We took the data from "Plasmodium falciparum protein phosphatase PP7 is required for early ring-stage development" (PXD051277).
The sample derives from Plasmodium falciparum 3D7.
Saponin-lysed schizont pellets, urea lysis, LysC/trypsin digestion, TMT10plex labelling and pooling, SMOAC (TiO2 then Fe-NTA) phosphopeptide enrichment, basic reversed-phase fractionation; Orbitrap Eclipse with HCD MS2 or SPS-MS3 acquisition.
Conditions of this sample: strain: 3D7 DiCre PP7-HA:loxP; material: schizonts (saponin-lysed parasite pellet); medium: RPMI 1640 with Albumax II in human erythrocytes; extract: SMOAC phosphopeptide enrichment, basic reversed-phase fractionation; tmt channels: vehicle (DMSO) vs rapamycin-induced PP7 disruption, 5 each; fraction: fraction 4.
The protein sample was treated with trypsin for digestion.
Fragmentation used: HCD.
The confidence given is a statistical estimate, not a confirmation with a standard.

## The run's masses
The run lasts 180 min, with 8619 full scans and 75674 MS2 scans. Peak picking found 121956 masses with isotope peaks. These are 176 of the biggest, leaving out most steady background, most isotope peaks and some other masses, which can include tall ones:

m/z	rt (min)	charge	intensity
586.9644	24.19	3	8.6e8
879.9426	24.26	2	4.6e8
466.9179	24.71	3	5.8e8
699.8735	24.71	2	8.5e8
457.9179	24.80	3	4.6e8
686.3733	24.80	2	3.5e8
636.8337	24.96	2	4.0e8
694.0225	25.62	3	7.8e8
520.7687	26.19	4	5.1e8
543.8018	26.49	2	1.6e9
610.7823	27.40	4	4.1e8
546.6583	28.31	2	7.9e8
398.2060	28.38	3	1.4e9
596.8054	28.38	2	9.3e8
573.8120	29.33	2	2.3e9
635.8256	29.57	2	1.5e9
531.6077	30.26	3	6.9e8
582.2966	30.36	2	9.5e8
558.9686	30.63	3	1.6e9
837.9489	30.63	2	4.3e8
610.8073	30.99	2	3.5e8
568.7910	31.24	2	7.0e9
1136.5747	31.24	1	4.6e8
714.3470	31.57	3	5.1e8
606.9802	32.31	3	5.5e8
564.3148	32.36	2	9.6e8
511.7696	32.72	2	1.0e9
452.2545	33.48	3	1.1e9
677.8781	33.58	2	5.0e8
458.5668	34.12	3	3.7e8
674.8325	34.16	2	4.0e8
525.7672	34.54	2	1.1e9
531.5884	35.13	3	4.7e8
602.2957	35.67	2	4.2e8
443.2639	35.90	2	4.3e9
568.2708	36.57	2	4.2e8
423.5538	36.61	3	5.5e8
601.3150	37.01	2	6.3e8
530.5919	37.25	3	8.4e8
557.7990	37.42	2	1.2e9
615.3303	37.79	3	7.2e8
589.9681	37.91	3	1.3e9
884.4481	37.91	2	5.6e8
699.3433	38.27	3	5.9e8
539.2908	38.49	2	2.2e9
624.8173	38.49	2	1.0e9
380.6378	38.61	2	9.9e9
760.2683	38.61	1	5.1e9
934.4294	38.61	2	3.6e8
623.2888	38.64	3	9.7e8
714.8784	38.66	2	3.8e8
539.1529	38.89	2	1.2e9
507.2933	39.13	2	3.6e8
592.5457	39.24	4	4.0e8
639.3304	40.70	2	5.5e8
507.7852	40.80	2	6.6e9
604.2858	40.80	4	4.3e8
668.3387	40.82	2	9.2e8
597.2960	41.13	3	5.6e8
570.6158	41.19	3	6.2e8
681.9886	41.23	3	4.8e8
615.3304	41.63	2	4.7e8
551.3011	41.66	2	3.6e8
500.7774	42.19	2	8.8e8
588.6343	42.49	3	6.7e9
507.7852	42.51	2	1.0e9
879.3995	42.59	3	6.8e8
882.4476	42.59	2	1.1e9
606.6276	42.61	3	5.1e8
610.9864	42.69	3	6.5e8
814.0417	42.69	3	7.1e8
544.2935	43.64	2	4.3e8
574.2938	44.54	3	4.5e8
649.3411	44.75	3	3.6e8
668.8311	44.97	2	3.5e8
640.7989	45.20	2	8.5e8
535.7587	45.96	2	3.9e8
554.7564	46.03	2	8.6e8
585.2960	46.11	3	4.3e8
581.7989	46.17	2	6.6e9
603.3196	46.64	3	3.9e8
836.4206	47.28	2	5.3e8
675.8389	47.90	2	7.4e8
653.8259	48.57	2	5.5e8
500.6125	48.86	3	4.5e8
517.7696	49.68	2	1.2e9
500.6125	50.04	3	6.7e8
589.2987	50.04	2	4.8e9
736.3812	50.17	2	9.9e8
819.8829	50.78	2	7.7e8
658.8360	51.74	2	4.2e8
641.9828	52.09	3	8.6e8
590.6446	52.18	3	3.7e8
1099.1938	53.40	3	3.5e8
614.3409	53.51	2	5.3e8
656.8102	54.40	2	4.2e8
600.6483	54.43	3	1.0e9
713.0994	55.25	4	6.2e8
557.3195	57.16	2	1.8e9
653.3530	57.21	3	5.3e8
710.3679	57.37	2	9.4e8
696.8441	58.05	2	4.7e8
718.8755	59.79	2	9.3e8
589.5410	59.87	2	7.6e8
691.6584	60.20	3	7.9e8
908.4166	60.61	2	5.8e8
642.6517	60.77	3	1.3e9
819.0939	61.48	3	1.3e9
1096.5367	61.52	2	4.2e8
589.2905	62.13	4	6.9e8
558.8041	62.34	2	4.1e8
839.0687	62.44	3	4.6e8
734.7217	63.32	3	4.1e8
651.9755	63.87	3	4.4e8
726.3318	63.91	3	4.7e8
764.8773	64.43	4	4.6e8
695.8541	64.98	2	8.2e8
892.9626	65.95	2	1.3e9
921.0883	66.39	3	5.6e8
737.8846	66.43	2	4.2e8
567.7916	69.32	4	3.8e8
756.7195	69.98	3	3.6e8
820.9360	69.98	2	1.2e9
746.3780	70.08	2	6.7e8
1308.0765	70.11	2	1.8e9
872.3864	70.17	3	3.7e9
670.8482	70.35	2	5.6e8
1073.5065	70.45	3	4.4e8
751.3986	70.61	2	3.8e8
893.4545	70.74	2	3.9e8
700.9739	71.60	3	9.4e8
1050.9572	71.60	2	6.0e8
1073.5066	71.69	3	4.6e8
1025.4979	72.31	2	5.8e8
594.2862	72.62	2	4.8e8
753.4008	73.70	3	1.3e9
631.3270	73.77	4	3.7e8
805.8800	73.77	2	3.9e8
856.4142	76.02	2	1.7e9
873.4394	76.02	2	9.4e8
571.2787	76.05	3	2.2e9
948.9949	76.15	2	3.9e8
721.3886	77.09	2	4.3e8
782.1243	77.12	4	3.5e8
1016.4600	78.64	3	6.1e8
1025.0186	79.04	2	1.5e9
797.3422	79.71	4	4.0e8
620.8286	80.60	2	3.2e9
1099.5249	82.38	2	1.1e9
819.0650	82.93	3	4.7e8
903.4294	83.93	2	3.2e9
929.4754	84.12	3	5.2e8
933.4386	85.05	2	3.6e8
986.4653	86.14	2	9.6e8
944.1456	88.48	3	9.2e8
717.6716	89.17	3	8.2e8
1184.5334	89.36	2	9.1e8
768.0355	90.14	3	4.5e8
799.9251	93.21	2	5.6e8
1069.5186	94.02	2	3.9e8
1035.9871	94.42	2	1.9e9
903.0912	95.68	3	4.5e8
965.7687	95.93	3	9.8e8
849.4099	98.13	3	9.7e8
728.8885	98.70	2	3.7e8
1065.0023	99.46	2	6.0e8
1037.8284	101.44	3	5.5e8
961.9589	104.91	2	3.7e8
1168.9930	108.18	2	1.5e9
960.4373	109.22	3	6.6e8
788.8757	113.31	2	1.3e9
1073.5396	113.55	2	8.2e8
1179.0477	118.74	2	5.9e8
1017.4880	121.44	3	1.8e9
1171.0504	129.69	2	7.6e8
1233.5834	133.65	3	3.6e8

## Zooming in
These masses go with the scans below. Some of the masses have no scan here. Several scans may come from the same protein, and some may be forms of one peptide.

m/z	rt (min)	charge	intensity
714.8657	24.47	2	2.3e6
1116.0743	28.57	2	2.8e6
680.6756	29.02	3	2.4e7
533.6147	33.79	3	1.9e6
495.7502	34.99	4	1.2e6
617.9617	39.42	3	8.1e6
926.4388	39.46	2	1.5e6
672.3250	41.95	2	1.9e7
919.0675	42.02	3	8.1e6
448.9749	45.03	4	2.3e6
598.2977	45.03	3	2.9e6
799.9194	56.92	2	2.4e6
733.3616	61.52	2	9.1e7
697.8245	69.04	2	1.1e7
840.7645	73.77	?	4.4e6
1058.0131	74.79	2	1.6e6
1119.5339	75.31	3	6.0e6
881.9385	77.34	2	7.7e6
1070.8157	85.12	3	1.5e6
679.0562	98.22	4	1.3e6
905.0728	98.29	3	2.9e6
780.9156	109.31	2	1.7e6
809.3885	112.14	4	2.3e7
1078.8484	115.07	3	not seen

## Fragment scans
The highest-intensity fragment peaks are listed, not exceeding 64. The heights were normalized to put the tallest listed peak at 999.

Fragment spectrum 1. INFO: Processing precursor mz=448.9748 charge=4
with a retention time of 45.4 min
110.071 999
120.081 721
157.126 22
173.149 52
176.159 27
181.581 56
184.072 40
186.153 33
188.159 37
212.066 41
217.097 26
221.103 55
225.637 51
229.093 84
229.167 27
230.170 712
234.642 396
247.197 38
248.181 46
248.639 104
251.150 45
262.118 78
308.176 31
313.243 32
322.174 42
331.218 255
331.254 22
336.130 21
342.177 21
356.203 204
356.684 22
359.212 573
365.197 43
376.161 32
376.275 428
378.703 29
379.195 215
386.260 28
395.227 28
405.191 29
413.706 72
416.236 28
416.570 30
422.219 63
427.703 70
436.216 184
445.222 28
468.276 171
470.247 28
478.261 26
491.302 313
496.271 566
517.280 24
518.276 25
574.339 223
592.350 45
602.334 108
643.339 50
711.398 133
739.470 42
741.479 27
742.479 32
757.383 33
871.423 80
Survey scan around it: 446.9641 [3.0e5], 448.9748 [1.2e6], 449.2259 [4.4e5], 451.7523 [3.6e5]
Ion assignments:
| m/z | ion |
|---|---|
| 376.275 | y1 |
| 491.302 | y2 |
| 405.191 | y4^2 |
| 359.212 | b1 |
| 496.271 | b2 |
| 248.639 | b2^2 |
| 643.339 | b3 |
| 322.174 | b3^2 |
| 757.383 | b4 |
| 379.195 | b4^2 |
| 871.423 | b5 |
| 436.216 | b5^2 |
| 574.339 | y3-98 |
| 711.398 | y4-98 |
| 356.203 | y4-98^2 |
| 478.261 | b2-18 |
| 427.703 | b5-17^2 |
| 331.218 | a1 |
| 468.276 | a2 |
| 229.093 | internal-NN |
| 251.150 | internal-LH |
| 262.118 | internal-FN |
| 342.177 | internal-NNL |
| 376.161 | internal-FNN |
| 110.071 | H immonium |
| 120.081 | F immonium |
| 230.170 | intact tag |
Top hit: [+229.1629]-EHFNNLHT[+79.9663]DK[+229.1629] - very strong
Protein: RAVE complex protein Rav1 C-terminal domain-containing protein (PF3D7_0804500, A0A143ZZV5)

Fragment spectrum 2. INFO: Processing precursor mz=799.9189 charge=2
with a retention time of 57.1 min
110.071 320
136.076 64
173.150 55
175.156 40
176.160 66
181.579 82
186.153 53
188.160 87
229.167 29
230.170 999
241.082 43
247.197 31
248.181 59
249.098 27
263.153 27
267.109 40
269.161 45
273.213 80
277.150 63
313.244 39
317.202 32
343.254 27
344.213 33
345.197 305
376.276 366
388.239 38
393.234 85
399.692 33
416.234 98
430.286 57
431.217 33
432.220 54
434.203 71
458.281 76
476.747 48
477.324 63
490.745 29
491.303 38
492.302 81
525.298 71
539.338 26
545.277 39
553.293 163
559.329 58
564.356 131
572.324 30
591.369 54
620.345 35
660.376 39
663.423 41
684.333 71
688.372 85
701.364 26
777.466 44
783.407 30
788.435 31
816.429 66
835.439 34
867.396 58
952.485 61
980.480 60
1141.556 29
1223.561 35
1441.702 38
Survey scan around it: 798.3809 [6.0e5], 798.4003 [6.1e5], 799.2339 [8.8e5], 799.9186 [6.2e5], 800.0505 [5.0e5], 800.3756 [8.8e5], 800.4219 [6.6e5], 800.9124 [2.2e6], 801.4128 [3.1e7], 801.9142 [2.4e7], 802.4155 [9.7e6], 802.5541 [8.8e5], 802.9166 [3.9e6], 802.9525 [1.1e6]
Ion assignments:
| m/z | ion |
|---|---|
| 376.276 | y1 |
| 491.303 | y2 |
| 620.345 | y3 |
| 783.407 | y4 |
| 1141.556 | y7 |
| 345.197 | b1 |
| 458.281 | b2 |
| 559.329 | b3 |
| 688.372 | b4 |
| 816.429 | b5 |
| 1223.561 | b8 |
| 317.202 | a1 |
| 430.286 | a2 |
| 660.376 | a4 |
| 788.435 | a5 |
| 136.076 | Y immonium |
| 230.170 | intact tag |
Top hit: [+229.1629]-DLTEQYEDK[+229.1629] - very strong
Protein: Apical sushi protein (PF3D7_0405900, Q8I1W9)

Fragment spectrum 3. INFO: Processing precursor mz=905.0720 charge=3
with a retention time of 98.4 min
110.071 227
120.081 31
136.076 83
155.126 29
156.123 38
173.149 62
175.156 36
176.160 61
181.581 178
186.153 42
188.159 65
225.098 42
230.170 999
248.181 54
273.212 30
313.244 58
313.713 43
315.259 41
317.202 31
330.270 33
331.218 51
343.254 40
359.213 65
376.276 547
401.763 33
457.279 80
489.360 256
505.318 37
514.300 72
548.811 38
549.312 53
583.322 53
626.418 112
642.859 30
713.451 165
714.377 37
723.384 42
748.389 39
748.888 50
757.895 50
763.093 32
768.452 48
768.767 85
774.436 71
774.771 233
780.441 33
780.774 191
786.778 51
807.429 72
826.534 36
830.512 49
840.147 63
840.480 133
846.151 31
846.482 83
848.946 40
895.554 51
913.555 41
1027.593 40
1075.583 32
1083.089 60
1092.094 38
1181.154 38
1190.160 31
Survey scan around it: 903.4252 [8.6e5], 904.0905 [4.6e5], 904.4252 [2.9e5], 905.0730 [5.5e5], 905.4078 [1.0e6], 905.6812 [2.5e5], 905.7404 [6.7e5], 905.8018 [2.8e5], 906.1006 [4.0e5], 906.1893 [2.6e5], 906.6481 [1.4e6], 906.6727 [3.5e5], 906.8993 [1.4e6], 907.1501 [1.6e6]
Ion assignments:
| m/z | ion |
|---|---|
| 376.276 | y1 |
| 489.360 | y2 |
| 626.418 | y3 |
| 313.713 | y3^2 |
| 713.451 | y4 |
| 826.534 | y5 |
| 359.213 | b1 |
| 830.512 | b3 |
| 895.554 | y6-98 |
| 913.555 | b4-98 |
| 457.279 | b4-98^2 |
| 1027.593 | b5-98 |
| 514.300 | b5-98^2 |
| 331.218 | a1 |
| 110.071 | H immonium |
| 120.081 | F immonium |
| 230.170 | intact tag |
Top hit: [+229.1629]-EK[+229.1629]NT[+79.9663]NS[+79.9663]S[+79.9663]FNS[+79.9663]ISHLK[+229.1629] - very strong
Protein: RAVE complex protein Rav1 C-terminal domain-containing protein (PF3D7_0804500, A0A143ZZV5)

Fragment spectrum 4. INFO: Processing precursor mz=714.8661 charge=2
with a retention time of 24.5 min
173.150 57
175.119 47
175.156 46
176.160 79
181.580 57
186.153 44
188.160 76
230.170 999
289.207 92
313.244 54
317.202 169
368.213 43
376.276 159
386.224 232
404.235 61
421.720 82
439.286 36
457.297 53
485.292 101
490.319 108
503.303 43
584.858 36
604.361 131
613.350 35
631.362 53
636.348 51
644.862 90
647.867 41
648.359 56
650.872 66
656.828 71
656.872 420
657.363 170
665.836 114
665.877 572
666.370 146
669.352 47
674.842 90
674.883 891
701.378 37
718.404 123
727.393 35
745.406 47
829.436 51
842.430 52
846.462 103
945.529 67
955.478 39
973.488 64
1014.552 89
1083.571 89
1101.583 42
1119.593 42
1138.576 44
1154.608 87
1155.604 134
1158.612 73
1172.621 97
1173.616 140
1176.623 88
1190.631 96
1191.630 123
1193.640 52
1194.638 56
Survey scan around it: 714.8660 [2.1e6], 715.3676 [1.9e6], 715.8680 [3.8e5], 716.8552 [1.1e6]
Ion assignments:
| m/z | ion |
|---|---|
| 376.276 | y1 |
| 490.319 | y2 |
| 604.361 | y3 |
| 718.404 | y4 |
| 846.462 | y5 |
| 945.529 | y6 |
| 317.202 | b1 |
| 701.378 | y4-17 |
| 829.436 | y5-17 |
| 1014.552 | y7-98 |
| 386.224 | b2-98 |
| 485.292 | b3-98 |
| 613.350 | b4-98 |
| 727.393 | b5-98 |
| 955.478 | b7-98 |
| 289.207 | a1 |
| 665.877 | p-98^2 |
| 230.170 | intact tag |
Top hit: [+229.1629]-SS[+79.9663]VQNNNK[+229.1629] - very strong
Protein: RAVE complex protein Rav1 C-terminal domain-containing protein (PF3D7_0804500, A0A143ZZV5)

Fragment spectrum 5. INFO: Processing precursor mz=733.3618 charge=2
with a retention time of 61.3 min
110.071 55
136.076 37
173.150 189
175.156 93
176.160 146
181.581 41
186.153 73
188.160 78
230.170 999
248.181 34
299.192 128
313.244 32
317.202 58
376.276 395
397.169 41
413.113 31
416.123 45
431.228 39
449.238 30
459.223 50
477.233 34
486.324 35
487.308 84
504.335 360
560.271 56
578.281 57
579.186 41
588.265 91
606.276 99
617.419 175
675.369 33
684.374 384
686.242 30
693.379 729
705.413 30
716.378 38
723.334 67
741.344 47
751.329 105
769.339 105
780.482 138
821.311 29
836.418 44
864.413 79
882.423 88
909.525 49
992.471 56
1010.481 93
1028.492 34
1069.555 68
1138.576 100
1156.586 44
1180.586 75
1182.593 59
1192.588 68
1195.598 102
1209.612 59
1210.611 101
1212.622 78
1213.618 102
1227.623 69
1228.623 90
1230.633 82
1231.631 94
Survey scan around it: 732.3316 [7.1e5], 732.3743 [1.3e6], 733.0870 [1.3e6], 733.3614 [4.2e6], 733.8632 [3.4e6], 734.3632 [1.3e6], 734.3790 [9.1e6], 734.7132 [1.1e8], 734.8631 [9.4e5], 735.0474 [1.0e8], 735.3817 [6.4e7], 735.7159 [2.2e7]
Ion assignments:
| m/z | ion |
|---|---|
| 376.276 | y1 |
| 504.335 | y2 |
| 617.419 | y3 |
| 780.482 | y4 |
| 909.525 | y5 |
| 1069.555 | y6 |
| 397.169 | b1 |
| 686.242 | b3 |
| 486.324 | y2-18 |
| 487.308 | y2-17 |
| 459.223 | b2-98 |
| 588.265 | b3-98 |
| 751.329 | b4-98 |
| 864.413 | b5-98 |
| 992.471 | b6-98 |
| 684.374 | p-98^2 |
| 136.076 | Y immonium |
| 230.170 | intact tag |
Top hit: [+229.1629]-S[+79.9663]C[+57.0215]EYLQK[+229.1629] - very strong
Protein: RAVE complex protein Rav1 C-terminal domain-containing protein (PF3D7_0804500, A0A143ZZV5)

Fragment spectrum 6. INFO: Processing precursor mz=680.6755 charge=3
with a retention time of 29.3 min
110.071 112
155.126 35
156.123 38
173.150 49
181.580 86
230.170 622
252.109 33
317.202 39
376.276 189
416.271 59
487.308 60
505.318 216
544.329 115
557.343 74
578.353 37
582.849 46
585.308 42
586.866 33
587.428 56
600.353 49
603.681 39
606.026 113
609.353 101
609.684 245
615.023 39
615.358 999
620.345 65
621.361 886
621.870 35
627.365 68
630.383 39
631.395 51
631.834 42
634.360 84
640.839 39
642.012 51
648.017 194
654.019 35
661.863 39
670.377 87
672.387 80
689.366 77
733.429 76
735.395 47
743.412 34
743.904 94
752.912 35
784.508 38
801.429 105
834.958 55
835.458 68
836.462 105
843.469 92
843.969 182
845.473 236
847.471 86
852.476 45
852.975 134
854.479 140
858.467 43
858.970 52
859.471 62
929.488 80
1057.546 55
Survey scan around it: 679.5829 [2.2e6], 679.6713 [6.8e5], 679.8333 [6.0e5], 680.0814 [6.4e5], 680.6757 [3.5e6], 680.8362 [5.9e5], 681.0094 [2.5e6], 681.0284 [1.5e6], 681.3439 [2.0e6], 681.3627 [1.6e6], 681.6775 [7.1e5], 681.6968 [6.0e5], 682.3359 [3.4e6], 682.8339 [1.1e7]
Ion assignments:
| m/z | ion |
|---|---|
| 376.276 | y1 |
| 505.318 | y2 |
| 620.345 | y3 |
| 587.428 | b1 |
| 487.308 | y2-18 |
| 689.366 | y4-98 |
| 845.473 | y5-98 |
| 784.508 | b3-98 |
| 578.353 | b6-98^2 |
| 661.863 | b7-98^2 |
| 854.479 | a3 |
| 648.017 | p-98^3 |
| 230.170 | intact tag |
Top hit: [+229.1629]-K[+229.1629]QS[+79.9663]NTRS[+79.9663]DEK[+229.1629] - moderate; alternatively [+229.1629]-K[+229.1629]QSNT[+79.9663]RS[+79.9663]DEK[+229.1629] - very weak
The doubt is over which residue is modified.
Protein: RAVE complex protein Rav1 C-terminal domain-containing protein (PF3D7_0804500, A0A143ZZV5)

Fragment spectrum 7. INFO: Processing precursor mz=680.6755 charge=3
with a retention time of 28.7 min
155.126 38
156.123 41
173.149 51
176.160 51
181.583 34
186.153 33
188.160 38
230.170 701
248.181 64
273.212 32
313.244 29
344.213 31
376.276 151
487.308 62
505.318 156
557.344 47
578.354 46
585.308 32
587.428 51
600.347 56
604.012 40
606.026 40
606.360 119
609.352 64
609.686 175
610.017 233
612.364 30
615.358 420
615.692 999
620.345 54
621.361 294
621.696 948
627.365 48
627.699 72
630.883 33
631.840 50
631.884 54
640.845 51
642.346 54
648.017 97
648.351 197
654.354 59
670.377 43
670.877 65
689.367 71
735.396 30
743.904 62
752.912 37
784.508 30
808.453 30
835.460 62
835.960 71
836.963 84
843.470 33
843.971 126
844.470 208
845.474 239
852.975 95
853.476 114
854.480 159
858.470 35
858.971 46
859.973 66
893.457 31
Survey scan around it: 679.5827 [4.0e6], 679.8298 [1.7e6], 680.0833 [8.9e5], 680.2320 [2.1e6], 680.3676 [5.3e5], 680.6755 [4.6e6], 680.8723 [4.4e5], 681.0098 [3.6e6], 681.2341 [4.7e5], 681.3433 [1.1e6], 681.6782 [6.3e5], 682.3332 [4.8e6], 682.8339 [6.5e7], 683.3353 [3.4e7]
Ion assignments:
| m/z | ion |
|---|---|
| 376.276 | y1 |
| 505.318 | y2 |
| 620.345 | y3 |
| 587.428 | b1 |
| 487.308 | y2-18 |
| 689.367 | y4-98 |
| 845.474 | y5-98 |
| 784.508 | b3-98 |
| 578.354 | b6-98^2 |
| 854.480 | a3 |
| 648.017 | p-98^3 |
| 230.170 | intact tag |
| 648.351 | p-98^3 isotope |
Top hit: [+229.1629]-K[+229.1629]QS[+79.9663]NTRS[+79.9663]DEK[+229.1629] - moderate; alternatively [+229.1629]-K[+229.1629]QSNT[+79.9663]RS[+79.9663]DEK[+229.1629] - very weak
The doubt is over which residue is modified.
Protein: RAVE complex protein Rav1 C-terminal domain-containing protein (PF3D7_0804500, A0A143ZZV5)

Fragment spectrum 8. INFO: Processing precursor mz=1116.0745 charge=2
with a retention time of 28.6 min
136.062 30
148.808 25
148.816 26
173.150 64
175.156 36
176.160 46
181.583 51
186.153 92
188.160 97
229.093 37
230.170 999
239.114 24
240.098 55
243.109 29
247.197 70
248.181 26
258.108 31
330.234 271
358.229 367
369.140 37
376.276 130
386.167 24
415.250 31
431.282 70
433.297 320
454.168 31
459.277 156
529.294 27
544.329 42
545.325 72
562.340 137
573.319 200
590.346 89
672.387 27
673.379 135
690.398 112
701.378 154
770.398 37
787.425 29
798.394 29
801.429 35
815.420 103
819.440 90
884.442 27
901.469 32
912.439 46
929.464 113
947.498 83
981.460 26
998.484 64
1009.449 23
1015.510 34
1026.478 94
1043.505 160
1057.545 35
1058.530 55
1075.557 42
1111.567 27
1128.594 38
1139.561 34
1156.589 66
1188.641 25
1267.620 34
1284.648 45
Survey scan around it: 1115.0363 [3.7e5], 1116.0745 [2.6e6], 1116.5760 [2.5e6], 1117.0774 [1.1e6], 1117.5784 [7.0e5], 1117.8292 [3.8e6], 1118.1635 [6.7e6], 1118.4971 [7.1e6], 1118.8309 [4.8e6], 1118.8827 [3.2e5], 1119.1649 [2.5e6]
Ion assignments:
| m/z | ion |
|---|---|
| 376.276 | y1 |
| 433.297 | y2 |
| 562.340 | y3 |
| 690.398 | y4 |
| 819.440 | y5 |
| 947.498 | y6 |
| 1075.557 | y7 |
| 1188.641 | y8 |
| 358.229 | b1 |
| 459.277 | b2 |
| 573.319 | b3 |
| 701.378 | b4 |
| 815.420 | b5 |
| 929.464 | b6 |
| 1043.505 | b7 |
| 1156.589 | b8 |
| 1284.648 | b9 |
| 544.329 | y3-18 |
| 672.387 | y4-18 |
| 801.429 | y5-18 |
| 1057.545 | y7-18 |
| 1058.530 | y7-17 |
| 798.394 | b5-17 |
| 912.439 | b6-17 |
| 1026.478 | b7-17 |
| 1139.561 | b8-17 |
| 1267.620 | b9-17 |
| 330.234 | a1 |
| 431.282 | a2 |
| 545.325 | a3 |
| 673.379 | a4 |
| 787.425 | a5 |
| 901.469 | a6 |
| 1015.510 | a7 |
| 1128.594 | a8 |
| 229.093 | internal-NN |
| 240.098 | internal-QE-18 |
| 243.109 | internal-NQ |
| 258.108 | internal-QE |
| 386.167 | internal-QQE |
| 230.170 | intact tag |
Top hit: [+229.1629]-QTNQNNNLQQEQEGK[+229.1629] - very strong
Protein: RNA helicase (PF3D7_1227100, Q8I5E7)

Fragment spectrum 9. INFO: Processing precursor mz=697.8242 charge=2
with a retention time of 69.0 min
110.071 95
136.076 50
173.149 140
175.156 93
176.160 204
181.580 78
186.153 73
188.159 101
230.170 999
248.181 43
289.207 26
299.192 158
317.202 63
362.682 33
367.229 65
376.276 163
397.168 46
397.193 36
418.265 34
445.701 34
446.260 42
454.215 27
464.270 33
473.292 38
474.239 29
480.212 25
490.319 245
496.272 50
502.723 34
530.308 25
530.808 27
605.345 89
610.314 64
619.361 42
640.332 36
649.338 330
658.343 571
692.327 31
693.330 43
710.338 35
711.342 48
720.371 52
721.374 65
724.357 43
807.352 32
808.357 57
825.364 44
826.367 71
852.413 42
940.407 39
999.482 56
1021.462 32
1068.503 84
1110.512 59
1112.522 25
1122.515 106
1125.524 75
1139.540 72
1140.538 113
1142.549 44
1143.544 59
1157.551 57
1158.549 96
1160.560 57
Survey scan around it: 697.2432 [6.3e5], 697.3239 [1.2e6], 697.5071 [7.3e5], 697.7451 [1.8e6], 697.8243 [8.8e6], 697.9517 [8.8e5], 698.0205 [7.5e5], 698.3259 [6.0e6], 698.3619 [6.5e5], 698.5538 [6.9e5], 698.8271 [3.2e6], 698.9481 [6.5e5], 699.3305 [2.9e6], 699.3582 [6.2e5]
Ion assignments:
| m/z | ion |
|---|---|
| 376.276 | y1 |
| 490.319 | y2 |
| 605.345 | y3 |
| 720.371 | y4 |
| 397.168 | b1 |
| 473.292 | y2-17 |
| 446.260 | b2-98 |
| 692.327 | b4-98 |
| 807.352 | b5-98 |
| 230.170 | intact tag |
Top hit: [+229.1629]-S[+79.9663]FMDDNK[+229.1629] - strong
Protein: RAVE complex protein Rav1 C-terminal domain-containing protein (PF3D7_0804500, A0A143ZZV5)

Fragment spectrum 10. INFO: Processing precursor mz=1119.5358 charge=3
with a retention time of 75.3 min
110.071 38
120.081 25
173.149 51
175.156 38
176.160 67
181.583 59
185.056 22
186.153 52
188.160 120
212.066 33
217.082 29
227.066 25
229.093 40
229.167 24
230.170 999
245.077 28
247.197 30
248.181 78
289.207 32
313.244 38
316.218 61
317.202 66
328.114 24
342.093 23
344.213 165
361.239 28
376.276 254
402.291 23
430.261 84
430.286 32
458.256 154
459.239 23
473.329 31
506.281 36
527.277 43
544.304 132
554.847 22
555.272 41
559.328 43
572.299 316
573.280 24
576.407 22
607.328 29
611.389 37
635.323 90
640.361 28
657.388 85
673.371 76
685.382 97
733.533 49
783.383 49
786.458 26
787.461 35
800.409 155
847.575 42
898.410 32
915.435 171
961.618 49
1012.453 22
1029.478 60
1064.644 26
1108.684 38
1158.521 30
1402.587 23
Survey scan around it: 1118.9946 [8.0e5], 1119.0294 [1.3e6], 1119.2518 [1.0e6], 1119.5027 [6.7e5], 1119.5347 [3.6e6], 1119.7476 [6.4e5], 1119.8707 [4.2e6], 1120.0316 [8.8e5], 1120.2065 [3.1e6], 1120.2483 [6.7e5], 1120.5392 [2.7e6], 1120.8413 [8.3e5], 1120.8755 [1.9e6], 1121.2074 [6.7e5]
Ion assignments:
| m/z | ion |
|---|---|
| 376.276 | y1 |
| 733.533 | y2 |
| 847.575 | y3 |
| 961.618 | y4 |
| 1108.684 | y5 |
| 554.847 | y5^2 |
| 611.389 | y6^2 |
| 344.213 | b1 |
| 458.256 | b2 |
| 572.299 | b3 |
| 685.382 | b4 |
| 800.409 | b5 |
| 915.435 | b6 |
| 1029.478 | b7 |
| 1158.521 | b8 |
| 1402.587 | b10 |
| 555.272 | b3-17 |
| 783.383 | b5-17 |
| 898.410 | b6-17 |
| 1012.453 | b7-17 |
| 316.218 | a1 |
| 430.261 | a2 |
| 544.304 | a3 |
| 657.388 | a4 |
| 217.082 | internal-TD |
| 227.066 | internal-ED-18 |
| 229.093 | internal-NN |
| 245.077 | internal-ED |
| 120.081 | F immonium |
| 230.170 | intact tag |
Top hit: [+229.1629]-NNNIDDNEEDGTTDEDDLFNNK[+229.1629]K[+229.1629] - very strong
Protein: Apical sushi protein (PF3D7_0405900, Q8I1W9)

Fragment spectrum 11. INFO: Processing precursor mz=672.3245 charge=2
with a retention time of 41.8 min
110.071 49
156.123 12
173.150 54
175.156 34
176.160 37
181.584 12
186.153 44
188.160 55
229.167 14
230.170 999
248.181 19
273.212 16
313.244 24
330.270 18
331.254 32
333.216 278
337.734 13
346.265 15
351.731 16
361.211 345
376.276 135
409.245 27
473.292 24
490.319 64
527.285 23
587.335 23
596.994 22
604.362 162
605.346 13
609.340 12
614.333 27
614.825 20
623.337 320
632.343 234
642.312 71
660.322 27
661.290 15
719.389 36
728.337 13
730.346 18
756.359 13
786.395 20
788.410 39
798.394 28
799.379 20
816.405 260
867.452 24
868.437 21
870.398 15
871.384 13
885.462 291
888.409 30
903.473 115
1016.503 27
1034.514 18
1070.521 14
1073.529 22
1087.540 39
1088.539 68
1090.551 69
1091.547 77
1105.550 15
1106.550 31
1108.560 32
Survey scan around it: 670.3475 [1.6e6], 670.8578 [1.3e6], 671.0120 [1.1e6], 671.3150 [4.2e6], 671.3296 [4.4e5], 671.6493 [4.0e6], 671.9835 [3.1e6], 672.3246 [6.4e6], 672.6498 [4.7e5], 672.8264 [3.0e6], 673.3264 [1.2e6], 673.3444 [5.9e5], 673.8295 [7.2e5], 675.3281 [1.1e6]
Ion assignments:
| m/z | ion |
|---|---|
| 376.276 | y1 |
| 490.319 | y2 |
| 604.362 | y3 |
| 719.389 | y4 |
| 361.211 | b1 |
| 473.292 | y2-17 |
| 587.335 | y3-17 |
| 788.410 | y5-98 |
| 885.462 | y6-98 |
| 527.285 | b3-98 |
| 642.312 | b4-98 |
| 756.359 | b5-98 |
| 870.398 | b6-98 |
| 333.216 | a1 |
| 623.337 | p-98^2 |
| 230.170 | intact tag |
Top hit: [+229.1629]-MPS[+79.9663]DNNK[+229.1629] - very strong
Protein: RAVE complex protein Rav1 C-terminal domain-containing protein (PF3D7_0804500, A0A143ZZV5)

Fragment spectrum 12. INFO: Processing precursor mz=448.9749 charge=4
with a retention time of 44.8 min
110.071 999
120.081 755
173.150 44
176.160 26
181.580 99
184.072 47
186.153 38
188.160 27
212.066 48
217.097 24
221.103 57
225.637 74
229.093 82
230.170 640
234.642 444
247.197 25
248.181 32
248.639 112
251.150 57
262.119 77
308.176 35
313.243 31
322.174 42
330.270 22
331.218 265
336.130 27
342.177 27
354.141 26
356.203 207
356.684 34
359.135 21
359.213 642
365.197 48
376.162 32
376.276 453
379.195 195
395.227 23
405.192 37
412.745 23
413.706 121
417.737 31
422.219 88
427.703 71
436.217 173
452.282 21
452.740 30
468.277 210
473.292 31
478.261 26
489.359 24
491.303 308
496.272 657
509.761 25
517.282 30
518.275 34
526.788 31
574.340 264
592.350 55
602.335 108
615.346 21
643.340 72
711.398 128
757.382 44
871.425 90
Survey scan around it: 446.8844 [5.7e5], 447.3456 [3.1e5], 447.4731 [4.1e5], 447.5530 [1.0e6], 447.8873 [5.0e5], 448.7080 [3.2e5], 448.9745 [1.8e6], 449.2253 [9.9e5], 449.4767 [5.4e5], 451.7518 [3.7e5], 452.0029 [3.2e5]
Same precursor as scan 1. Shared peaks include that scan's b3^2, b4, b4^2, b5, b5^2, y1, y2 and y4^2.
Ion assignments:
| m/z | ion |
|---|---|
| 376.276 | y1 |
| 491.303 | y2 |
| 405.192 | y4^2 |
| 359.213 | b1 |
| 496.272 | b2 |
| 248.639 | b2^2 |
| 643.340 | b3 |
| 322.174 | b3^2 |
| 757.382 | b4 |
| 379.195 | b4^2 |
| 871.425 | b5 |
| 436.217 | b5^2 |
| 473.292 | y2-18 |
| 574.340 | y3-98 |
| 711.398 | y4-98 |
| 356.203 | y4-98^2 |
| 412.745 | y5-98^2 |
| 526.788 | y7-98^2 |
| 478.261 | b2-18 |
| 427.703 | b5-17^2 |
| 331.218 | a1 |
| 468.277 | a2 |
| 615.346 | a3 |
| 229.093 | internal-NN |
| 251.150 | internal-LH |
| 262.119 | internal-FN |
| 342.177 | internal-NNL |
| 376.162 | internal-FNN |
| 110.071 | H immonium |
| 120.081 | F immonium |
| 230.170 | intact tag |
Top hit: [+229.1629]-EHFNNLHT[+79.9663]DK[+229.1629] - very strong
Protein: RAVE complex protein Rav1 C-terminal domain-containing protein (PF3D7_0804500, A0A143ZZV5)

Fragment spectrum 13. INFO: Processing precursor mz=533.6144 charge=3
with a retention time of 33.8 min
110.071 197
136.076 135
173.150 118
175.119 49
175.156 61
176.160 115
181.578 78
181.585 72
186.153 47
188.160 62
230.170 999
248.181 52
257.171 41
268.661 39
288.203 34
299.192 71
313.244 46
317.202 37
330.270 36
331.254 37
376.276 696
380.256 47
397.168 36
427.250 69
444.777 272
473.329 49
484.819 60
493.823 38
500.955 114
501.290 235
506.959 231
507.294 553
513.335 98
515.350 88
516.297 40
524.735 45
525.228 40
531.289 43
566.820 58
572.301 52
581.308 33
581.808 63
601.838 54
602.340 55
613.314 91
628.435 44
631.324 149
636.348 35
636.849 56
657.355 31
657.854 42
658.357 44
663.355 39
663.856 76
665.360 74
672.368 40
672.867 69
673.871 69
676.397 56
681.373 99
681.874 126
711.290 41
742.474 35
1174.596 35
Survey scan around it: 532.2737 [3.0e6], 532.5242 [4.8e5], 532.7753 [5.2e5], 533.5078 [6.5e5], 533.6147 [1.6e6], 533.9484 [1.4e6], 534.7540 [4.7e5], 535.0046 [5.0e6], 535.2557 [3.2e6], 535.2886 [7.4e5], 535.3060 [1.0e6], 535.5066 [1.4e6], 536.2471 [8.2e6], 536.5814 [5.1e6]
Ion assignments:
| m/z | ion |
|---|---|
| 376.276 | y1 |
| 380.256 | y4^2 |
| 444.777 | y5^2 |
| 601.838 | y9^2 |
| 397.168 | b1 |
| 525.228 | b3 |
| 711.290 | b5 |
| 515.350 | y2-17 |
| 628.435 | y3-17 |
| 742.474 | y4-17 |
| 427.250 | b3-98 |
| 613.314 | b5-98 |
| 500.955 | p-98^3 |
| 230.170 | intact tag |
| 602.340 | y9^2 isotope |
Top hit: [+229.1629]-S[+79.9663]AGADENLRK[+229.1629] - very strong
Protein: RAVE complex protein Rav1 C-terminal domain-containing protein (PF3D7_0804500, A0A143ZZV5)

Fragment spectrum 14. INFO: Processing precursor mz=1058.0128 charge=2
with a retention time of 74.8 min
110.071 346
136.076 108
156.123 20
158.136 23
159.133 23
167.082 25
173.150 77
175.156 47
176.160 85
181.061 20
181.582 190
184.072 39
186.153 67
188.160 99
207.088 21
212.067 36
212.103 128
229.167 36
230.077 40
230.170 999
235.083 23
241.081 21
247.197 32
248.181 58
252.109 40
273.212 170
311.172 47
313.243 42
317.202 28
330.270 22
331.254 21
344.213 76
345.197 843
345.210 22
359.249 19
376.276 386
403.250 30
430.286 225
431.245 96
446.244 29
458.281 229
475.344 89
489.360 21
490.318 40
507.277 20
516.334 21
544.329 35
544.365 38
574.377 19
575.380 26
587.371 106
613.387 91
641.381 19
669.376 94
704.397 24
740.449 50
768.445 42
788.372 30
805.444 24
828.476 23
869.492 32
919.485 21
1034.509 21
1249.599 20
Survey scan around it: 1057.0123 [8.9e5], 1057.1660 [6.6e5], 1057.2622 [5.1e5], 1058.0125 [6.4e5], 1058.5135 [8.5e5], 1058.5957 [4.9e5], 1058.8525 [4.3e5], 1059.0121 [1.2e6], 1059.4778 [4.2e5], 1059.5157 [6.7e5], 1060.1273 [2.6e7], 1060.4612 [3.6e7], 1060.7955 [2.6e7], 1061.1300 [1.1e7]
Ion assignments:
| m/z | ion |
|---|---|
| 376.276 | y1 |
| 475.344 | y2 |
| 345.197 | b1 |
| 458.281 | b2 |
| 669.376 | b4 |
| 768.445 | b5 |
| 869.492 | b6 |
| 359.249 | y1-17 |
| 544.365 | y3-98 |
| 704.397 | y4-98 |
| 805.444 | y5-98 |
| 919.485 | y6-98 |
| 1034.509 | y7-98 |
| 1249.599 | y9-98 |
| 317.202 | a1 |
| 430.286 | a2 |
| 641.381 | a4 |
| 740.449 | a5 |
| 311.172 | internal-PNV |
| 230.170 | intact tag |
Top hit: [+229.1629]-DIPNVTNDNTC[+57.0215]S[+79.9663]VK[+229.1629] - strong; alternatively [+229.1629]-DIPNVTNDNT[+79.9663]C[+57.0215]SVK[+229.1629] - very weak
The doubt is over which residue is modified.
Protein: RAVE complex protein Rav1 C-terminal domain-containing protein (PF3D7_0804500, A0A143ZZV5)

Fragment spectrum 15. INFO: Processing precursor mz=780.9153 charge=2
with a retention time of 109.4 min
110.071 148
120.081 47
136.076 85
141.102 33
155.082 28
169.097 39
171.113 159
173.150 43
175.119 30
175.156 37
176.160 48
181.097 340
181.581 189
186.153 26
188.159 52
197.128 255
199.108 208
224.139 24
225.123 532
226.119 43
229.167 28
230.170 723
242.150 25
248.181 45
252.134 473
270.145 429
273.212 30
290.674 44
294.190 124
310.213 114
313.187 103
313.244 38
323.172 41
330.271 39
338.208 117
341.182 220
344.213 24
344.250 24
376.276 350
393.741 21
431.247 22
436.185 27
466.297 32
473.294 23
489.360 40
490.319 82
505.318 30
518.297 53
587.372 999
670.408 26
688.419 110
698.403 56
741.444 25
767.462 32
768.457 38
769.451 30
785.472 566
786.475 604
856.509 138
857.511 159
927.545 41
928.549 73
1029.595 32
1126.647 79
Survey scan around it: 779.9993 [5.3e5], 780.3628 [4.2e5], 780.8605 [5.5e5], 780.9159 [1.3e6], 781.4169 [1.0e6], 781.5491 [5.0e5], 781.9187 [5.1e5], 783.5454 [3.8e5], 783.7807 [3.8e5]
Ion assignments:
| m/z | ion |
|---|---|
| 376.276 | y1 |
| 490.319 | y2 |
| 587.372 | y3 |
| 688.419 | y4 |
| 785.472 | y5 |
| 856.509 | y6 |
| 927.545 | y7 |
| 436.185 | b3 |
| 473.294 | y2-17 |
| 670.408 | y4-18 |
| 767.462 | y5-18 |
| 225.123 | b2-98 |
| 338.208 | b3-98 |
| 252.134 | internal-PTA-18 |
| 270.145 | internal-PTA |
| 341.182 | internal-PTAA |
| 230.170 | intact tag |
Top hit: [+42.0106]-S[+79.9663]LLPTAAPTPNK[+229.1629] - very strong
Protein: U6 snRNA-associated Sm-like protein LSm7, putative (PF3D7_1209200, Q8I5V6)

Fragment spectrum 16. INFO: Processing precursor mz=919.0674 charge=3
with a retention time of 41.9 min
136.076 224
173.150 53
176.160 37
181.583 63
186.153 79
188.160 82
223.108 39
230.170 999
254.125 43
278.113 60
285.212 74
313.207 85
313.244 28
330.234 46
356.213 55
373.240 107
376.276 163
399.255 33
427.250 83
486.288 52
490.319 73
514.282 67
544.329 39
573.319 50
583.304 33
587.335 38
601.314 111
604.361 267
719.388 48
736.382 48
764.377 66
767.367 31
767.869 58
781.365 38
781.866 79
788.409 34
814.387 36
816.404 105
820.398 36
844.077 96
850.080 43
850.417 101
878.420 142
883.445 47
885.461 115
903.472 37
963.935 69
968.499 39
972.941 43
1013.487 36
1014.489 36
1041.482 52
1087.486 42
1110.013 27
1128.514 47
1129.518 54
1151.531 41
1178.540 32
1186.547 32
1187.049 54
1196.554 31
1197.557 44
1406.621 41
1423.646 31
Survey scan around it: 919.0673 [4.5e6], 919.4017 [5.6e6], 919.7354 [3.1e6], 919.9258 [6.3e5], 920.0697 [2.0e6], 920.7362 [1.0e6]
Ion assignments:
| m/z | ion |
|---|---|
| 376.276 | y1 |
| 490.319 | y2 |
| 604.361 | y3 |
| 719.388 | y4 |
| 903.472 | y6 |
| 587.335 | y3-17 |
| 788.409 | y5-18 |
| 885.461 | y6-18 |
| 427.250 | b2-64 |
| 514.282 | b3-64 |
| 136.076 | Y immonium |
| 230.170 | intact tag |
Top hit: [+229.1629]-M[+15.9949]NSS[+79.9663]YNYSYNRM[+15.9949]PSDNNK[+229.1629] - very weak; alternatively [+229.1629]-M[+15.9949]NS[+79.9663]SYNYSYNRM[+15.9949]PSDNNK[+229.1629] - very weak; alternatively [+229.1629]-M[+15.9949]NSSY[+79.9663]NYSYNRM[+15.9949]PSDNNK[+229.1629] - very weak; alternatively [+229.1629]-M[+15.9949]NSSYNYS[+79.9663]YNRM[+15.9949]PSDNNK[+229.1629] - very weak
The doubt is over which residue is modified.
Protein: RAVE complex protein Rav1 C-terminal domain-containing protein (PF3D7_0804500, A0A143ZZV5), if the peptide is right

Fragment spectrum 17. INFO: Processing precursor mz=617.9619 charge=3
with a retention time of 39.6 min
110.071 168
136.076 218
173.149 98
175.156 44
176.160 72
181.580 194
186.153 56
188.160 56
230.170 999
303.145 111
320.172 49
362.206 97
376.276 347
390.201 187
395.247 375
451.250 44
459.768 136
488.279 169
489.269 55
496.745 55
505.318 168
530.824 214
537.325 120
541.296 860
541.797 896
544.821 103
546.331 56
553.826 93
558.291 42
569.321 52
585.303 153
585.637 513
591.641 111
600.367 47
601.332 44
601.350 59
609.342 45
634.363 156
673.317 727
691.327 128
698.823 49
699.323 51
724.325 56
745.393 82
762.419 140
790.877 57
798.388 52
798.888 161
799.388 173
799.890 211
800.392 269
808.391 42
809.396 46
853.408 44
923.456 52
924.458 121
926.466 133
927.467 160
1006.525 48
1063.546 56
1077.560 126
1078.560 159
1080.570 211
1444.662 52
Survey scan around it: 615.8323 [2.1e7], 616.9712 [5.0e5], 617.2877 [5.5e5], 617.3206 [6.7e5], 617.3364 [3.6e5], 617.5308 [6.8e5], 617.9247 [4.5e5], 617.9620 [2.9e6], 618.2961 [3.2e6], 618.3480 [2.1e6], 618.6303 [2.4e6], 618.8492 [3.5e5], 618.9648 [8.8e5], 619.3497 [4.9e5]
Ion assignments:
| m/z | ion |
|---|---|
| 376.276 | y1 |
| 505.318 | y2 |
| 634.363 | y3 |
| 762.419 | y4 |
| 459.768 | y5^2 |
| 541.296 | y6^2 |
| 390.201 | b1 |
| 489.269 | b2 |
| 745.393 | y4-17 |
| 451.250 | y5-17^2 |
| 1444.662 | y9-18 |
| 558.291 | b3-98 |
| 673.317 | b4-98 |
| 496.745 | b6-98^2 |
| 362.206 | a1 |
| 585.303 | p-98^3 |
| 136.076 | Y immonium |
| 230.170 | intact tag |
| 541.797 | y6^2 isotope |
Top hit: [+229.1629]-C[+57.0215]VS[+79.9663]DYRQEEK[+229.1629] - very strong
Protein: RAVE complex protein Rav1 C-terminal domain-containing protein (PF3D7_0804500, A0A143ZZV5)

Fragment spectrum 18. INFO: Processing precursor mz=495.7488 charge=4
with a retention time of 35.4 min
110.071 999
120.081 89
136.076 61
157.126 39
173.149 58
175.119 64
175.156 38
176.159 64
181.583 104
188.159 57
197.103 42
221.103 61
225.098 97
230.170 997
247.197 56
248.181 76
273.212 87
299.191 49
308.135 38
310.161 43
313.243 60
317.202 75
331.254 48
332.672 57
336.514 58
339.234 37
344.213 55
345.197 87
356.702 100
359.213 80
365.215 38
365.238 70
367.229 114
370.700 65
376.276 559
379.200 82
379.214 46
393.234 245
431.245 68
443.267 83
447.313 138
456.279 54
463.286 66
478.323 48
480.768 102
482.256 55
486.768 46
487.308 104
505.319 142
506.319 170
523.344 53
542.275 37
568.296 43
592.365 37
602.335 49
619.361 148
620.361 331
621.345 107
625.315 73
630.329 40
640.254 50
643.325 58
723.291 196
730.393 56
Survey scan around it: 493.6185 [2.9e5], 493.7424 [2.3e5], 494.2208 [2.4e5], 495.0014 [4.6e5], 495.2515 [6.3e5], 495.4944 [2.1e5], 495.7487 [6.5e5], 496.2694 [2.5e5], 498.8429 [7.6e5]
Ion assignments:
| m/z | ion |
|---|---|
| 376.276 | y1 |
| 505.319 | y2 |
| 619.361 | y3 |
| 393.234 | b1 |
| 506.319 | b2 |
| 620.361 | b3 |
| 379.214 | b4^2 |
| 487.308 | y2-18 |
| 602.335 | y3-17 |
| 730.393 | y4-17 |
| 370.700 | b4-17^2 |
| 568.296 | b8-98^2 |
| 365.238 | a1 |
| 478.323 | a2 |
| 592.365 | a3 |
| 110.071 | H immonium |
| 136.076 | Y immonium |
| 230.170 | intact tag |
Top hit: [+229.1629]-YINHAS[+79.9663]HTQNEK[+229.1629] - moderate; alternatively [+229.1629]-YINHASHT[+79.9663]QNEK[+229.1629] - very weak
The doubt is over which residue is modified.
Protein: Apical sushi protein (PF3D7_0405900, Q8I1W9)

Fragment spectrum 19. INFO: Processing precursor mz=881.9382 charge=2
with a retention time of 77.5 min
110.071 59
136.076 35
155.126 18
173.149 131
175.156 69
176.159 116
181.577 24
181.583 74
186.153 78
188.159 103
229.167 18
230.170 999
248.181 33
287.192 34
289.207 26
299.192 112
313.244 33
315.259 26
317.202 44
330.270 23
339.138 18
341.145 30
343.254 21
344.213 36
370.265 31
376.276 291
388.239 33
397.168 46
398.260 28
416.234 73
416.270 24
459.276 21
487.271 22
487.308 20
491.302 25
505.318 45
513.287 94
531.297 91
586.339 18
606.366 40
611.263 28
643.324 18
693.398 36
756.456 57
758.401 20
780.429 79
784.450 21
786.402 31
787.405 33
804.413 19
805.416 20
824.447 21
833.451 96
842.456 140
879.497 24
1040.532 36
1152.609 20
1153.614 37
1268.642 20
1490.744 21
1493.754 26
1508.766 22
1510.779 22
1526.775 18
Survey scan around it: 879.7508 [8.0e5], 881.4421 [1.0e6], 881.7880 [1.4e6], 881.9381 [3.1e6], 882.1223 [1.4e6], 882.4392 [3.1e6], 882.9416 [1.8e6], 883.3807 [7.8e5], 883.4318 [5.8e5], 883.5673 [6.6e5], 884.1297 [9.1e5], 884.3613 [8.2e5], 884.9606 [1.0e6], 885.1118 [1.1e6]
Ion assignments:
| m/z | ion |
|---|---|
| 376.276 | y1 |
| 505.318 | y2 |
| 606.366 | y3 |
| 693.398 | y4 |
| 780.429 | y5 |
| 879.497 | y6 |
| 1152.609 | y8 |
| 397.168 | b1 |
| 611.263 | b3 |
| 487.308 | y2-18 |
| 398.260 | b2-98 |
| 513.287 | b3-98 |
| 786.402 | b5-98 |
| 230.170 | intact tag |
Top hit: [+229.1629]-S[+79.9663]VDLC[+57.0215]VSSTEK[+229.1629] - very strong
Protein: Uncharacterized protein (PF3D7_0609300, C6KSU0)

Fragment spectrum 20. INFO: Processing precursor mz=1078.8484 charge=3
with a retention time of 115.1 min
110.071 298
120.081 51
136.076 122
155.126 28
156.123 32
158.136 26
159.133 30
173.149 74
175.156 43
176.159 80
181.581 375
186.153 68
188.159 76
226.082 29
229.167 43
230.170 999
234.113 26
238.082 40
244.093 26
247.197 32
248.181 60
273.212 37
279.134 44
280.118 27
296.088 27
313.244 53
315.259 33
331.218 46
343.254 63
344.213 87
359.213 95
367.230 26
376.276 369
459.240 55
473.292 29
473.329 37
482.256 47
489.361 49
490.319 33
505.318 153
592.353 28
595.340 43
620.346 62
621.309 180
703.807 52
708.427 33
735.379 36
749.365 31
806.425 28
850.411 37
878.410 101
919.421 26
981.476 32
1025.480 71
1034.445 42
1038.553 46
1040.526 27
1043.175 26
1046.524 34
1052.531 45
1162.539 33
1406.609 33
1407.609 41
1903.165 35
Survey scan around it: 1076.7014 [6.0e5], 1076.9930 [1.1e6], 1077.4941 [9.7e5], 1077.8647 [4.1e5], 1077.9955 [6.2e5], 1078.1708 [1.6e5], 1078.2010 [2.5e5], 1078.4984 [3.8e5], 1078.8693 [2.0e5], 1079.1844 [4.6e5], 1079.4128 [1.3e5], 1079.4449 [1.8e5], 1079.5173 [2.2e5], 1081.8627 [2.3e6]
Ion assignments:
| m/z | ion |
|---|---|
| 376.276 | y1 |
| 505.318 | y2 |
| 620.346 | y3 |
| 735.379 | y4 |
| 359.213 | b1 |
| 621.309 | b3 |
| 749.365 | b4 |
| 878.410 | b5 |
| 1025.480 | b6 |
| 1162.539 | b7 |
| 1406.609 | b9 |
| 703.807 | b9^2 |
| 919.421 | y6-98 |
| 1034.445 | y7-98 |
| 331.218 | a1 |
| 850.411 | a5 |
| 110.071 | H immonium |
| 120.081 | F immonium |
| 230.170 | intact tag |
| 1407.609 | b9 isotope |
Top hit: [+229.1629]-EFDQEFHEDILLK[+229.1629]DS[+79.9663]DDDEK[+229.1629] - very strong
Protein: WD repeat-containing protein, putative (PF3D7_1409000, Q8IM06)

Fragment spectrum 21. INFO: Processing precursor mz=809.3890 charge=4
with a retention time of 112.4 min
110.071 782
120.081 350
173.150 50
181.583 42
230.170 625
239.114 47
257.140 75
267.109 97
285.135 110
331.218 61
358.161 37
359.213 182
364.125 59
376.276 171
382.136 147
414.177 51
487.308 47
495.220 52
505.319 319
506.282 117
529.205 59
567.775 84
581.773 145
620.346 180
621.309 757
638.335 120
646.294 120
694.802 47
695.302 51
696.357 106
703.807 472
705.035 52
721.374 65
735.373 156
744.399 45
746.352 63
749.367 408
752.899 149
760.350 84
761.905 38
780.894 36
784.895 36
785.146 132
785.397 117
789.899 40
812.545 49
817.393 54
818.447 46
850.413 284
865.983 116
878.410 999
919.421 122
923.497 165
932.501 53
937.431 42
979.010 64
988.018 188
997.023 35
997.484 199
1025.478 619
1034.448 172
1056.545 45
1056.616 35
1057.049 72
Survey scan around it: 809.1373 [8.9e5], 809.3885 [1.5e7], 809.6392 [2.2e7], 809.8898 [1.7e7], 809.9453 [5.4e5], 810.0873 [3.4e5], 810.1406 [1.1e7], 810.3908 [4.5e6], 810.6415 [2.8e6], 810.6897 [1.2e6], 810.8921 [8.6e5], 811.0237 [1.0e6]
Same neutral mass as scan 20, at another charge, but 3 min earlier. Shared peaks include that scan's b4, b5, b6, b9^2, y1, y2, y3 and y4.
Ion assignments:
| m/z | ion |
|---|---|
| 376.276 | y1 |
| 505.319 | y2 |
| 620.346 | y3 |
| 735.373 | y4 |
| 359.213 | b1 |
| 506.282 | b2 |
| 621.309 | b3 |
| 749.367 | b4 |
| 878.410 | b5 |
| 1025.478 | b6 |
| 581.773 | b7^2 |
| 646.294 | b8^2 |
| 703.807 | b9^2 |
| 760.350 | b10^2 |
| 487.308 | y2-18 |
| 919.421 | y6-98 |
| 1034.448 | y7-98 |
| 696.357 | y8-98^2 |
| 752.899 | y9-98^2 |
| 865.983 | y11-98^2 |
| 923.497 | y12-98^2 |
| 988.018 | y13-98^2 |
| 1056.545 | y14-98^2 |
| 694.802 | b9-18^2 |
| 331.218 | a1 |
| 721.374 | a4 |
| 850.413 | a5 |
| 997.484 | a6 |
| 784.895 | p-98^4 |
| 239.114 | internal-HE-28 |
| 257.140 | internal-FH-28 |
| 267.109 | internal-HE |
| 285.135 | internal-FH |
| 358.161 | internal-EDI |
| 364.125 | internal-HED-18 |
| 382.136 | internal-HED |
| 414.177 | internal-EFH |
| 495.220 | internal-HEDI |
| 529.205 | internal-FHED |
| 110.071 | H immonium |
| 120.081 | F immonium |
| 230.170 | intact tag |
| 695.302 | b9-18^2 isotope |
| 1057.049 | y14-98^2 isotope |
Top hit: [+229.1629]-EFDQEFHEDILLK[+229.1629]DS[+79.9663]DDDEK[+229.1629] - very strong
Protein: WD repeat-containing protein, putative (PF3D7_1409000, Q8IM06)

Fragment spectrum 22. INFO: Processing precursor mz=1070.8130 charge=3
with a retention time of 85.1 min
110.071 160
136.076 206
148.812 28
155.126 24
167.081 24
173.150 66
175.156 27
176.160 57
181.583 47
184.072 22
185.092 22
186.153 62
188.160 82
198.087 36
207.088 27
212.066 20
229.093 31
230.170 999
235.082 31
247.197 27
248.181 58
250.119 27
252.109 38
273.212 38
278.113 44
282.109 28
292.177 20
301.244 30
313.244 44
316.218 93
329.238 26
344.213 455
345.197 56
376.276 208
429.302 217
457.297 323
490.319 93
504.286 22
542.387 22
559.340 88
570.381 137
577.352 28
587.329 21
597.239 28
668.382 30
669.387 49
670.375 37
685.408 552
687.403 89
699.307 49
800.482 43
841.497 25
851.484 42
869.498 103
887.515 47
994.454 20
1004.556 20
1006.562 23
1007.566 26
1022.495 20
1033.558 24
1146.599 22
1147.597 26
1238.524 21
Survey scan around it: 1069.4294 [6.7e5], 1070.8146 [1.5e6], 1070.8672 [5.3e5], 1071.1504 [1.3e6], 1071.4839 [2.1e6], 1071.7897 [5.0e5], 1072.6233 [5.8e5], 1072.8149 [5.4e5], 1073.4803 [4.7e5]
Ion assignments:
| m/z | ion |
|---|---|
| 376.276 | y1 |
| 490.319 | y2 |
| 344.213 | b1 |
| 457.297 | b2 |
| 570.381 | b3 |
| 685.408 | b4 |
| 869.498 | b6 |
| 1146.599 | b8 |
| 559.340 | y3-98 |
| 687.403 | y4-98 |
| 800.482 | y5-98 |
| 887.515 | y6-98 |
| 668.382 | b4-17 |
| 851.484 | b6-18 |
| 316.218 | a1 |
| 429.302 | a2 |
| 542.387 | a3 |
| 841.497 | a6 |
| 167.081 | internal-PS-18 |
| 185.092 | internal-PS |
| 229.093 | internal-NN |
| 250.119 | internal-YN-28 |
| 252.109 | internal-NH |
| 278.113 | internal-YN |
| 110.071 | H immonium |
| 136.076 | Y immonium |
| 230.170 | intact tag |
| 1147.597 | b8 isotope |
Top hit: [+229.1629]-NIIDPSYNY[+79.9663]NNNNENHSLQS[+79.9663]NK[+229.1629] - moderate; alternatively [+229.1629]-NIIDPSY[+79.9663]NYNNNNENHSLQS[+79.9663]NK[+229.1629] - very weak; alternatively [+229.1629]-NIIDPSYNY[+79.9663]NNNNENHS[+79.9663]LQSNK[+229.1629] - very weak
The doubt is over which residue is modified.
Protein: RAVE complex protein Rav1 C-terminal domain-containing protein (PF3D7_0804500, A0A143ZZV5)

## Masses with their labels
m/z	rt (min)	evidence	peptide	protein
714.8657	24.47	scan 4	[+229.1629]-SS[+79.9663]VQNNNK[+229.1629]	RAVE complex protein Rav1 C-terminal domain-containing protein (A0A143ZZV5)
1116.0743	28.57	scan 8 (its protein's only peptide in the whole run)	[+229.1629]-QTNQNNNLQQEQEGK[+229.1629]	RNA helicase (Q8I5E7) (rests on one peptide)
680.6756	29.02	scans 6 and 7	[+229.1629]-K[+229.1629]QS[+79.9663]NTRS[+79.9663]DEK[+229.1629] (site uncertain)	RAVE complex protein Rav1 C-terminal domain-containing protein (A0A143ZZV5)
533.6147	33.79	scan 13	[+229.1629]-S[+79.9663]AGADENLRK[+229.1629]	RAVE complex protein Rav1 C-terminal domain-containing protein (A0A143ZZV5)
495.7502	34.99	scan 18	[+229.1629]-YINHAS[+79.9663]HTQNEK[+229.1629] (site uncertain)	Apical sushi protein (Q8I1W9)
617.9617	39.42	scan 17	[+229.1629]-C[+57.0215]VS[+79.9663]DYRQEEK[+229.1629]	RAVE complex protein Rav1 C-terminal domain-containing protein (A0A143ZZV5)
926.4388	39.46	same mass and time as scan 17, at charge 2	[+229.1629]-C[+57.0215]VS[+79.9663]DYRQEEK[+229.1629]	RAVE complex protein Rav1 C-terminal domain-containing protein (A0A143ZZV5)
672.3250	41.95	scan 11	[+229.1629]-MPS[+79.9663]DNNK[+229.1629]	RAVE complex protein Rav1 C-terminal domain-containing protein (A0A143ZZV5)
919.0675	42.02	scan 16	[+229.1629]-M[+15.9949]NSS[+79.9663]YNYSYNRM[+15.9949]PSDNNK[+229.1629] (only a guess)	RAVE complex protein Rav1 C-terminal domain-containing protein (A0A143ZZV5), if the peptide is right
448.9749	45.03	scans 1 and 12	[+229.1629]-EHFNNLHT[+79.9663]DK[+229.1629]	RAVE complex protein Rav1 C-terminal domain-containing protein (A0A143ZZV5)
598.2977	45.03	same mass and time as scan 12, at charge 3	[+229.1629]-EHFNNLHT[+79.9663]DK[+229.1629]	RAVE complex protein Rav1 C-terminal domain-containing protein (A0A143ZZV5)
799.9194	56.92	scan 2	[+229.1629]-DLTEQYEDK[+229.1629]	Apical sushi protein (Q8I1W9)
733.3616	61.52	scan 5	[+229.1629]-S[+79.9663]C[+57.0215]EYLQK[+229.1629]	RAVE complex protein Rav1 C-terminal domain-containing protein (A0A143ZZV5)
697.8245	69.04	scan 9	[+229.1629]-S[+79.9663]FMDDNK[+229.1629]	RAVE complex protein Rav1 C-terminal domain-containing protein (A0A143ZZV5)
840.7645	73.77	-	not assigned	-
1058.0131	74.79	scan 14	[+229.1629]-DIPNVTNDNTC[+57.0215]S[+79.9663]VK[+229.1629] (site uncertain)	RAVE complex protein Rav1 C-terminal domain-containing protein (A0A143ZZV5)
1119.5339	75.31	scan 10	[+229.1629]-NNNIDDNEEDGTTDEDDLFNNK[+229.1629]K[+229.1629]	Apical sushi protein (Q8I1W9)
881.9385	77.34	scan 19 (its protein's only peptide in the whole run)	[+229.1629]-S[+79.9663]VDLC[+57.0215]VSSTEK[+229.1629]	Uncharacterized protein (C6KSU0) (rests on one peptide)
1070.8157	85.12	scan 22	[+229.1629]-NIIDPSYNY[+79.9663]NNNNENHSLQS[+79.9663]NK[+229.1629] (site uncertain)	RAVE complex protein Rav1 C-terminal domain-containing protein (A0A143ZZV5)
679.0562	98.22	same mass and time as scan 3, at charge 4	[+229.1629]-EK[+229.1629]NT[+79.9663]NS[+79.9663]S[+79.9663]FNS[+79.9663]ISHLK[+229.1629]	RAVE complex protein Rav1 C-terminal domain-containing protein (A0A143ZZV5)
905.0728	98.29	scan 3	[+229.1629]-EK[+229.1629]NT[+79.9663]NS[+79.9663]S[+79.9663]FNS[+79.9663]ISHLK[+229.1629]	RAVE complex protein Rav1 C-terminal domain-containing protein (A0A143ZZV5)
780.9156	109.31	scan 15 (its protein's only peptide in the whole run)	[+42.0106]-S[+79.9663]LLPTAAPTPNK[+229.1629]	U6 snRNA-associated Sm-like protein LSm7, putative (Q8I5V6) (rests on one peptide)
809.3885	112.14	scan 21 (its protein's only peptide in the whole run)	[+229.1629]-EFDQEFHEDILLK[+229.1629]DS[+79.9663]DDDEK[+229.1629]	WD repeat-containing protein, putative (Q8IM06) (rests on one peptide)
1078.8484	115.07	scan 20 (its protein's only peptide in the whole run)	[+229.1629]-EFDQEFHEDILLK[+229.1629]DS[+79.9663]DDDEK[+229.1629]	WD repeat-containing protein, putative (Q8IM06) (rests on one peptide)

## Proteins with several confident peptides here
- Scans 1, 3, 4, 5, 6, 7, 9, 11, 12, 13, 14, 17 and 22: 11 peptides of RAVE complex protein Rav1 C-terminal domain-containing protein (PF3D7_0804500, A0A143ZZV5). These scans cover residues 3856-3862, 3922-3929, 4150-4171, 4828-4837, 4897-4906, 5133-5156, 5388-5394, 5887-5896, 5908-5914 and 5948-5962 of its 6034 residues. Scan 16 may belong here too.
- Scans 2, 10 and 18: 3 peptides of Apical sushi protein (PF3D7_0405900, Q8I1W9). These scans cover residues 411-433, 513-521 and 553-564 of its 731 residues.